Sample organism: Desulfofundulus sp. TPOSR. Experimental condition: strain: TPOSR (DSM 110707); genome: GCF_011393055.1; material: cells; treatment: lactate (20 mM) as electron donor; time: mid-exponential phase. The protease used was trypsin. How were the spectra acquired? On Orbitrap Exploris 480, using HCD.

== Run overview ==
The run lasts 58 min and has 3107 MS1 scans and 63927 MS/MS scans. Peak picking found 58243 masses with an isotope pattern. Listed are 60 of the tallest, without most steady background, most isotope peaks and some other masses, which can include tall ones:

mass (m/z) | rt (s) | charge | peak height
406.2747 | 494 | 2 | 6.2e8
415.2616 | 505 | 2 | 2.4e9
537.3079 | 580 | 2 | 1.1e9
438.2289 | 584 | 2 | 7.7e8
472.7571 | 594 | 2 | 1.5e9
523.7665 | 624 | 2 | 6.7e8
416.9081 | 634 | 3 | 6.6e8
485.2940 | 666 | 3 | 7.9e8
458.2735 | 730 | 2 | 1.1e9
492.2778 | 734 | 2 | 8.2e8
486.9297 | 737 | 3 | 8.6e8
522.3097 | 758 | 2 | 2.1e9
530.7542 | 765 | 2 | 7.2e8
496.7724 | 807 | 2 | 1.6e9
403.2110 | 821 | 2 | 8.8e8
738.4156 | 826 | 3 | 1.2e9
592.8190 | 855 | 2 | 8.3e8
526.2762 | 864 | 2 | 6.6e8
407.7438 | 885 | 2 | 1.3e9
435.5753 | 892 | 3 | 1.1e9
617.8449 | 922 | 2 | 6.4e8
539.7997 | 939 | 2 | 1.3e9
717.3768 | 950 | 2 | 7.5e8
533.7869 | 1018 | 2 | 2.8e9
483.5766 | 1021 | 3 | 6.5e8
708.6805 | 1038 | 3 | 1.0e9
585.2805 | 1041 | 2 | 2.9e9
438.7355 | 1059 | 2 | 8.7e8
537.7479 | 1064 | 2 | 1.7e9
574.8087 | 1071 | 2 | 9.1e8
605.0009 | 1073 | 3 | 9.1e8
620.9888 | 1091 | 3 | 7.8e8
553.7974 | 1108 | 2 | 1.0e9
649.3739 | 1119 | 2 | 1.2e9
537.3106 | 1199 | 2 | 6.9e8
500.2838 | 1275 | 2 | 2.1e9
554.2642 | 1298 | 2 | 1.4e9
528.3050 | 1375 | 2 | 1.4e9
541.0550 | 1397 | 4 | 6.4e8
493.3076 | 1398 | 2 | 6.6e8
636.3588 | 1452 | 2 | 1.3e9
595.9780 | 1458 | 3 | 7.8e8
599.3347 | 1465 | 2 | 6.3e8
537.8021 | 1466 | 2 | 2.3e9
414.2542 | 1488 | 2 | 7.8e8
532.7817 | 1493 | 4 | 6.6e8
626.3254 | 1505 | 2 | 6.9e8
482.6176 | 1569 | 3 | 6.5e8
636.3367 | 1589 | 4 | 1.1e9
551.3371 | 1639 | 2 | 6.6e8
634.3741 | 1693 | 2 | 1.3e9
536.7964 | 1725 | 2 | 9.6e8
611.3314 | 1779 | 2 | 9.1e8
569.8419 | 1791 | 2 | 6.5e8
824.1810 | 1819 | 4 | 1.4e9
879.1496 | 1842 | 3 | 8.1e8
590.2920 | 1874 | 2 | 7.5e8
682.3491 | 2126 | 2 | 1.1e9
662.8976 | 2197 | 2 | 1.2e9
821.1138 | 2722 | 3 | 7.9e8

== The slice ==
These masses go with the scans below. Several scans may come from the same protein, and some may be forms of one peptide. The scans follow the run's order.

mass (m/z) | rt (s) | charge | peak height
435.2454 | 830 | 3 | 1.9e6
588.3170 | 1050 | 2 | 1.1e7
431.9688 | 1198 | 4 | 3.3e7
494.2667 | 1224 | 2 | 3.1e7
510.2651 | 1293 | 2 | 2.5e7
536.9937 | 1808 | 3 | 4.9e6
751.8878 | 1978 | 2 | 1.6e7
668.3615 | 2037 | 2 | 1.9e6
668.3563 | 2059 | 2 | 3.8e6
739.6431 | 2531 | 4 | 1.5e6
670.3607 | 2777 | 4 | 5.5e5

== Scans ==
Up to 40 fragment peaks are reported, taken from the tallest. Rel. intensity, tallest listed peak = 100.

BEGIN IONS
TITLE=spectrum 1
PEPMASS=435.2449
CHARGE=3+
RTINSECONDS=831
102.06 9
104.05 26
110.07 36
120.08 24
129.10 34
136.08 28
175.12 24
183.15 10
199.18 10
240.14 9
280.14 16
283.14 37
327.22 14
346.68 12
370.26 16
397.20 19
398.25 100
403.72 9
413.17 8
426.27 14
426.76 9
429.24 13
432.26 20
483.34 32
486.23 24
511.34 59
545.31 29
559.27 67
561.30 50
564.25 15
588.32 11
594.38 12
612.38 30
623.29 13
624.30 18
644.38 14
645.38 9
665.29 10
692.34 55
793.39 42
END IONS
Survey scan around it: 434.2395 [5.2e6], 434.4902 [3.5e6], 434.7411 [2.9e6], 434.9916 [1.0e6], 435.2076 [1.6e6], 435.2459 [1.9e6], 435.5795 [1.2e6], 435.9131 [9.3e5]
Potential peptides:
#1 RGIAITMEERK (99%)
Source protein: RsbT co-antagonist protein RsbR (SAMN02745219_01309, A0A1M6EWU7, Desulfofundulus thermosubterraneus)
Fragment annotation:
imm. E	102.06
imm. M	104.05
y1-H2O	129.10
b3	327.22
y5^2	346.68
a4	370.26
y6^2	397.20
b4	398.25
precursor-H2O^3	429.24
y3	432.26
a5	483.34
b5	511.34
y4	561.30
b6-H2O	594.38
b6	612.38
y5	692.34
y6	793.39

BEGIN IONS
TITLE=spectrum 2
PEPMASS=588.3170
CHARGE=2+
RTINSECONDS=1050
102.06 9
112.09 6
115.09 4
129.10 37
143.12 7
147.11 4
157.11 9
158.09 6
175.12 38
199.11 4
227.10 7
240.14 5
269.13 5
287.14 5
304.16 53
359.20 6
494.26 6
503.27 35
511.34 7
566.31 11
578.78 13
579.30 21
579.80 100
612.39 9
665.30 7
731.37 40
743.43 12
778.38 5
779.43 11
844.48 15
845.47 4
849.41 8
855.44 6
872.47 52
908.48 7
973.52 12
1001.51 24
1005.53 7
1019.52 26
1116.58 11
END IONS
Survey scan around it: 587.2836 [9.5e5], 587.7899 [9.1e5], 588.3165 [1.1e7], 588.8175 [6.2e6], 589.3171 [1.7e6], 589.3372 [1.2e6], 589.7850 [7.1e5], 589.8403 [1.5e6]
Compared with scan 1, this peptide measures about 128.09 Da lighter. Recurring here: that scan's b5 and b6. Shifted by that mass: scan 1's y3 to 304.16 (y2 here), y6 to 665.30 (y5 here).
Potential peptides:
#1 RGIAITMEER (99%)
Source protein: RsbT co-antagonist protein RsbR (SAMN02745219_01309, A0A1M6EWU7, Desulfofundulus thermosubterraneus)
Fragment annotation:
imm. E	102.06
imm. R-NH3	112.09
y1-H2O	157.11
y1-NH3	158.09
y1	175.12
y2-NH3	287.14
y2	304.16
b5	511.34
precursor-NH3^2	579.80
b6	612.39
y5	665.30
b7	743.43
y6	778.38
a8	844.48
y7	849.41
b8-NH3	855.44
b8	872.47
a9	973.52
b9	1001.51
y9	1019.52

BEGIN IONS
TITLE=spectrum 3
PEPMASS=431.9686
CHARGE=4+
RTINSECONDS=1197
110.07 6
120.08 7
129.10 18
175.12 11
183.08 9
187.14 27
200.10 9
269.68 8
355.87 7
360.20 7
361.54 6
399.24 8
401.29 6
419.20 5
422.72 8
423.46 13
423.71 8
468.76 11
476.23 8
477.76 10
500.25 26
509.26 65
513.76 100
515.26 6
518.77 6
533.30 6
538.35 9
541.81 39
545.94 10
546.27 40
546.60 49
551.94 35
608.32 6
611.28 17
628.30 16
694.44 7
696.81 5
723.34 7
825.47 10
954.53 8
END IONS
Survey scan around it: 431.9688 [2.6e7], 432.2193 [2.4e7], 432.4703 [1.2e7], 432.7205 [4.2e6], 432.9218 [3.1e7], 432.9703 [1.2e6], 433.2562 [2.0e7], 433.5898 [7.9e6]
Potential peptides:
#1 AQVREDFRDFTNAR (99%)
Source protein: Acetyl-CoA synthase (SAMN02745219_00984, A0A1M6DNG1, Desulfofundulus thermosubterraneus)
Fragment annotation:
imm. F	120.08
y1	175.12
b2-NH3	183.08
b2	200.10
y3	360.20
DFR internal	419.20
b7^2	423.71
y11^3	476.23
VRED internal	500.25
y12^3	509.26
y8^2	513.76
y13^3	551.94
y5	608.32
y6	723.34
Likely interfering peptide: TLKEMGVHILR (3+), giving y3 401.29, y4 538.35, y6 694.44, y7 825.47, y8 954.53

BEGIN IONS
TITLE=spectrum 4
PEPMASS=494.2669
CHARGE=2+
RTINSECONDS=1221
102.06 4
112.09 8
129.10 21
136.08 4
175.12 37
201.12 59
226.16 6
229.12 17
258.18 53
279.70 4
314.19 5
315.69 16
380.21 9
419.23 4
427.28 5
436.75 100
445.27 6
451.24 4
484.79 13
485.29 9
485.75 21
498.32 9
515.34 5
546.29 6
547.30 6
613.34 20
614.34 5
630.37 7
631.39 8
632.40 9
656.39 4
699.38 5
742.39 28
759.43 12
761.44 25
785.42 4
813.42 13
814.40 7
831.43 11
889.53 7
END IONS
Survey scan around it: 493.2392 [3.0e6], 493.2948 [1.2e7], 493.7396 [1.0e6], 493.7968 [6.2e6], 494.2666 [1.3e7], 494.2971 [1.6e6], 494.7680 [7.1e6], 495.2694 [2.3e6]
Potential peptides:
#1 DLEDALRR (99%)
Source protein: RsbT co-antagonist protein RsbR (SAMN02745219_01309, A0A1M6EWU7, Desulfofundulus thermosubterraneus)
Fragment annotation:
imm. E	102.06
imm. R-NH3	112.09
y1	175.12
a2	201.12
b2	229.12
y4^2	258.18
y2-NH3	314.19
y5^2	315.69
y6^2	380.21
y3-NH3	427.28
y7^2	436.75
precursor-NH3^2	485.75
y4-NH3	498.32
y4	515.34
y5-NH3	613.34
y5	630.37
y6-NH3	742.39
a7	785.42
b7	813.42

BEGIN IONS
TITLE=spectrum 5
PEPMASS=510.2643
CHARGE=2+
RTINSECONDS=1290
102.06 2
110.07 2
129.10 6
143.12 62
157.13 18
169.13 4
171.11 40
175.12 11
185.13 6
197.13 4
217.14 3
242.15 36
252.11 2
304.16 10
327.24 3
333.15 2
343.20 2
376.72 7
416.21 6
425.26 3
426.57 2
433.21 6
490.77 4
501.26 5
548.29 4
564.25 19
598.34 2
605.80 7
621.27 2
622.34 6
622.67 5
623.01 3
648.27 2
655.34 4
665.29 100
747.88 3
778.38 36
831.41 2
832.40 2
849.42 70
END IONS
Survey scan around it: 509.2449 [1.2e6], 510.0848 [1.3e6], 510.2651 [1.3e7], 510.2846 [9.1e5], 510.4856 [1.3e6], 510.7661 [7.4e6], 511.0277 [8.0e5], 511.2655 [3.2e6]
Relative to scan 2, this peptide measures about 156.11 Da lighter. The peaks in common include scan 2's y1, y2, y5, y6 and y7.
Potential peptides:
#1 GIAITMEER (99%)
Source protein: RsbT co-antagonist protein RsbR (SAMN02745219_01309, A0A1M6EWU7, Desulfofundulus thermosubterraneus)
Fragment annotation:
imm. E	102.06
a2	143.12
IA-CO internal	157.13
b2	171.11
y1	175.12
IA internal	185.13
b3	242.15
y2	304.16
y5^2	333.15
y7-H2O^2	416.21
y3	433.21
precursor-H2O^2	501.26
y4	564.25
y5-NH3	648.27
y5	665.29
y6	778.38
y7-H2O	831.41
y7	849.42

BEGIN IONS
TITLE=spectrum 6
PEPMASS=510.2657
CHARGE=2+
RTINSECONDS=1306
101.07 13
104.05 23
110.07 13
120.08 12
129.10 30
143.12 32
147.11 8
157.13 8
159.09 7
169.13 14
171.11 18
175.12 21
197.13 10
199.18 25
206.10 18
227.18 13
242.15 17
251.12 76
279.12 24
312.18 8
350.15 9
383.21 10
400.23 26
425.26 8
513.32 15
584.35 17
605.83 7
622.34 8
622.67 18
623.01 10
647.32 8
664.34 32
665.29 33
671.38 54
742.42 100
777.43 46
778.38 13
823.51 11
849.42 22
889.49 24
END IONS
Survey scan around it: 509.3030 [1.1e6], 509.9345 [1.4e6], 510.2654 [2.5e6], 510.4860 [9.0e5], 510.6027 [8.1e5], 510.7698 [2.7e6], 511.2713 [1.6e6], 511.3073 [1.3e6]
The same precursor as scan 5 and at about the same time. Shared peaks include scan 5's b2, b3, y1, y5, y6 and y7.
Potential peptides:
#1 GIAITMEER (99%)
Source protein: RsbT co-antagonist protein RsbR (SAMN02745219_01309, A0A1M6EWU7, Desulfofundulus thermosubterraneus)
Fragment annotation:
imm. M	104.05
a2	143.12
b2	171.11
y1	175.12
b3	242.15
y5	665.29
y6	778.38
y7	849.42

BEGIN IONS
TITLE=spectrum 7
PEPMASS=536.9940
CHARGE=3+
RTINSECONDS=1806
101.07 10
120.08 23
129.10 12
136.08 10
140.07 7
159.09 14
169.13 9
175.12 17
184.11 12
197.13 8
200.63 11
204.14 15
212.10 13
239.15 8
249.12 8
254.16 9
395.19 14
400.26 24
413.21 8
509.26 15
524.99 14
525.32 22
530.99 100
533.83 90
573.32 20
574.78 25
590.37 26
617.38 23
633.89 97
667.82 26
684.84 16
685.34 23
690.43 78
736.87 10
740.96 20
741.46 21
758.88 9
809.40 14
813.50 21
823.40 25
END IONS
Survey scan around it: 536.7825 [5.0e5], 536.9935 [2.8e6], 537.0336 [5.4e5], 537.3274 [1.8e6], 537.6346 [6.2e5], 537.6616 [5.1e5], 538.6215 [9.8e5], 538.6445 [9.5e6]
Potential peptides:
#1 QTLSVPR[Methyl]PVPVFVR (30%)
#2 other (70%)
Source protein: Citrate lyase subunit beta / citryl-CoA lyase (SAMN02745219_00139, A0A1M6AGQ1, Desulfofundulus thermosubterraneus), if the peptide is right
Fragment annotation:
a1	101.07
imm. F	120.08
VP-CO internal	169.13
y1	175.12
VP internal	197.13
b2-H2O	212.10
b4-NH3	413.21
precursor-H2O^3	530.99
y10^2	590.37
y5	617.38
y11^2	633.89
y12^2	690.43
y13^2	740.96
y13^2 13C	741.46
y7	813.50

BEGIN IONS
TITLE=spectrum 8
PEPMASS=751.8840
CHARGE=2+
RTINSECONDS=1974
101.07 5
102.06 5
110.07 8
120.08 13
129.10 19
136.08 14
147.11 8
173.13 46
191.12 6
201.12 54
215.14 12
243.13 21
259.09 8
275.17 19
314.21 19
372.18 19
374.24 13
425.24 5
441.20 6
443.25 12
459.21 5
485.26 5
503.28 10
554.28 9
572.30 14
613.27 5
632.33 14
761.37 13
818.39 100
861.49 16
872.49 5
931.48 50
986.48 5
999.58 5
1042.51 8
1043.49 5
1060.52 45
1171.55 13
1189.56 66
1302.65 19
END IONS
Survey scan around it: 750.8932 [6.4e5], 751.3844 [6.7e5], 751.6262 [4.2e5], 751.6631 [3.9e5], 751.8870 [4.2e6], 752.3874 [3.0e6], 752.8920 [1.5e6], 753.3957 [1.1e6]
Potential peptides:
#1 SLIEELGEEEVGAK (99%)
Source protein: RsbT co-antagonist protein RsbR (SAMN02745219_01309, A0A1M6EWU7, Desulfofundulus thermosubterraneus)
Fragment annotation:
imm. E	102.06
y1-H2O	129.10
y1	147.11
a2	173.13
b2	201.12
IE-CO internal	215.14
IE internal	243.13
EE internal	259.09
y3	275.17
b3	314.21
IEE internal	372.18
y4	374.24
b4-H2O	425.24
b4	443.25
LIEE internal	485.26
y5	503.28
b5-H2O	554.28
b5	572.30
y6	632.33
y7	761.37
y8	818.39
y9	931.48
y10-H2O	1042.51
y10-NH3	1043.49
y10	1060.52
y11-H2O	1171.55
y11	1189.56
y12	1302.65

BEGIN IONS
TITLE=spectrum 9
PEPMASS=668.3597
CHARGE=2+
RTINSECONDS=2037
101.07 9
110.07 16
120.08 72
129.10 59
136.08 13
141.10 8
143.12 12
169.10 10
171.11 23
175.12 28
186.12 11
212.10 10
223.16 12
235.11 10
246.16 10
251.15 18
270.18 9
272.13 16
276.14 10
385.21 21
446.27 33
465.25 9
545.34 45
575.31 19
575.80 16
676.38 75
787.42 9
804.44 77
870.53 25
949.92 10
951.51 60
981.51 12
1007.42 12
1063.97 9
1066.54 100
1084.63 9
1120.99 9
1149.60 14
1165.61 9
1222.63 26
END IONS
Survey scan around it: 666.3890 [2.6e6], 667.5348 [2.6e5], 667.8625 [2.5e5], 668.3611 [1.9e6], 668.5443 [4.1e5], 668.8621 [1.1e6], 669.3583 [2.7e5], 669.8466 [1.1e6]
Potential peptides:
#1 LGVDFQMVTVAR (99%)
Source protein: RsbT co-antagonist protein RsbR (SAMN02745219_01309, A0A1M6EWU7, Desulfofundulus thermosubterraneus)
Fragment annotation:
imm. Q	101.07
imm. F	120.08
a2	143.12
b2	171.11
y1	175.12
y2	246.16
b3	270.18
GVD internal	272.13
FQ internal	276.14
b4	385.21
y4	446.27
y5	545.34
y6	676.38
y7-NH3	787.42
y7	804.44
y8	951.51
y9	1066.54
y10	1165.61
y11	1222.63

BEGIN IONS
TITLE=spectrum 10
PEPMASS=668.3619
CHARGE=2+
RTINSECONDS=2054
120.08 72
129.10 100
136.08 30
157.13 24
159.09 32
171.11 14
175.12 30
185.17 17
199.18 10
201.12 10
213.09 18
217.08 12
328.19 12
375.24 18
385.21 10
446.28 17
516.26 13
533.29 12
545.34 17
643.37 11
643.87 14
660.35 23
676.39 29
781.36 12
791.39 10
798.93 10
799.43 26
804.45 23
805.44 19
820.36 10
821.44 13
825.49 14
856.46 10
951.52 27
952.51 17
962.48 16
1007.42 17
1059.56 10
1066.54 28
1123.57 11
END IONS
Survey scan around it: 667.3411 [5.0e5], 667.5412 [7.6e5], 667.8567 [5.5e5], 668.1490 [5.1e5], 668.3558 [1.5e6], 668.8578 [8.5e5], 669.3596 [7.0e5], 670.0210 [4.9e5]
The same precursor as scan 9 and at about the same time. Recurring here: scan 9's b4, y1, y4, y5, y6, y7, y8 and y9.
Potential peptides:
#1 LGVDFQMVTVAR (99%)
Source protein: RsbT co-antagonist protein RsbR (SAMN02745219_01309, A0A1M6EWU7, Desulfofundulus thermosubterraneus)
Fragment annotation:
imm. F	120.08
b2	171.11
y1	175.12
b4	385.21
y4	446.28
y5	545.34
y6	676.39
b7	791.39
y7	804.45
y8	951.52
y9	1066.54

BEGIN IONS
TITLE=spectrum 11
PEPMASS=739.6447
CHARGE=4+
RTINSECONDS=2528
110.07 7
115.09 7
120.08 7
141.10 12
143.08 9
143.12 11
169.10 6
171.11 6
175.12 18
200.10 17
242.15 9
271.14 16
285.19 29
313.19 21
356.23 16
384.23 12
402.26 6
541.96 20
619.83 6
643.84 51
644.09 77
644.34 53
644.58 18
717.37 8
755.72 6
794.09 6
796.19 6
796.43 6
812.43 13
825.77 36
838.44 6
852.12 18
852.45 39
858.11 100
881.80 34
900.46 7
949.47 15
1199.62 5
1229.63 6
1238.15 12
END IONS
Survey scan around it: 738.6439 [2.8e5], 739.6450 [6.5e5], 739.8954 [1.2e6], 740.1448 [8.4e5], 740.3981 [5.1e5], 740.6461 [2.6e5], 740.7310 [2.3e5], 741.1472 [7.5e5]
Potential peptides:
#1 AAGIAPPLDTVNPDFRDISFLVEDARR (90%)
Source protein: Citrate lyase subunit beta / citryl-CoA lyase (SAMN02745219_00139, A0A1M6AGQ1, Desulfofundulus thermosubterraneus)
Fragment annotation:
a2	115.09
imm. F	120.08
AP-CO internal	141.10
b2	143.08
GI-CO internal	143.12
AP internal	169.10
GI internal	171.11
y1	175.12
b3	200.10
AGI internal	242.15
a4	285.19
b4	313.19
a5	356.23
b5	384.23
y3	402.26
y13^3	541.96
y18^3	717.37
y19^3	755.72
y13^2	812.43
y21^3	825.77
y22^3	858.11
y23^3	881.80
y21-NH3^2	1229.63
y21^2	1238.15

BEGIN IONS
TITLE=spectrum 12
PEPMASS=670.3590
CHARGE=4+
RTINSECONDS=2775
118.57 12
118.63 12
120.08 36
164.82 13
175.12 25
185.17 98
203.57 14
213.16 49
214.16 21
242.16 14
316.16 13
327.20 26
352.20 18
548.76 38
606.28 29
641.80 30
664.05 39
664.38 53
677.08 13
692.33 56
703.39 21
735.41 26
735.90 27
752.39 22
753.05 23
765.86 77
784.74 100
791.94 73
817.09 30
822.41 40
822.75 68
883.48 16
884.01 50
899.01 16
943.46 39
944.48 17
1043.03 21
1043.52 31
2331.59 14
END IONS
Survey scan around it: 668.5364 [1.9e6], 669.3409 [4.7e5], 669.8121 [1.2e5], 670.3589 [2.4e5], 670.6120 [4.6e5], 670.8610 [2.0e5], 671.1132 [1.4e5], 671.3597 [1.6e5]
Potential peptides:
#1 LVNPGLAKEILFTADMFDAETARR (99%)
Source protein: short-chain-enoyl-CoA hydratase (SAMN02745219_02857, A0A1M6KEN0, Desulfofundulus thermosubterraneus)
Fragment annotation:
imm. F	120.08
y1	175.12
a2	185.17
b2	213.16
b3	327.20
y6^2	352.20
y9^2	548.76
y10^2	606.28
y11^2	641.80
y12^2	692.33
y6	703.39
y20^3	752.39
y13^2	765.86
y21^3	784.74
b15^2	791.94
y14^2	822.41
y22^3	822.75
y16^2	943.46
y18^2	1043.03

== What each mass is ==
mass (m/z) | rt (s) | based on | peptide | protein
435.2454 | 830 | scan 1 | RGIAITMEERK | RsbT co-antagonist protein RsbR (A0A1M6EWU7)
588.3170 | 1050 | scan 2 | RGIAITMEER | RsbT co-antagonist protein RsbR (A0A1M6EWU7)
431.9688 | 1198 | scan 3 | AQVREDFRDFTNAR | Acetyl-CoA synthase (A0A1M6DNG1)
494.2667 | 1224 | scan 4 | DLEDALRR | RsbT co-antagonist protein RsbR (A0A1M6EWU7)
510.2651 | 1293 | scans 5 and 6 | GIAITMEER | RsbT co-antagonist protein RsbR (A0A1M6EWU7)
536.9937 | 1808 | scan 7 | QTLSVPR[Methyl]PVPVFVR (only a guess) | Citrate lyase subunit beta / citryl-CoA lyase (A0A1M6AGQ1), if the peptide is right
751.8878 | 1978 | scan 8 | SLIEELGEEEVGAK | RsbT co-antagonist protein RsbR (A0A1M6EWU7)
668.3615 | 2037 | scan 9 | LGVDFQMVTVAR | RsbT co-antagonist protein RsbR (A0A1M6EWU7)
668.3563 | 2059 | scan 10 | LGVDFQMVTVAR | RsbT co-antagonist protein RsbR (A0A1M6EWU7)
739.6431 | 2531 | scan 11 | AAGIAPPLDTVNPDFRDISFLVEDARR | Citrate lyase subunit beta / citryl-CoA lyase (A0A1M6AGQ1)
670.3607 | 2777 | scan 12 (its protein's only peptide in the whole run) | LVNPGLAKEILFTADMFDAETARR | short-chain-enoyl-CoA hydratase (A0A1M6KEN0) (rests on one peptide)

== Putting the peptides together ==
- Scans 1, 2, 4, 5, 6, 8, 9 and 10: 6 peptides of RsbT co-antagonist protein RsbR (SAMN02745219_01309, A0A1M6EWU7, Desulfofundulus thermosubterraneus). These scans cover residues 45-58 and 195-224 of its 247 residues.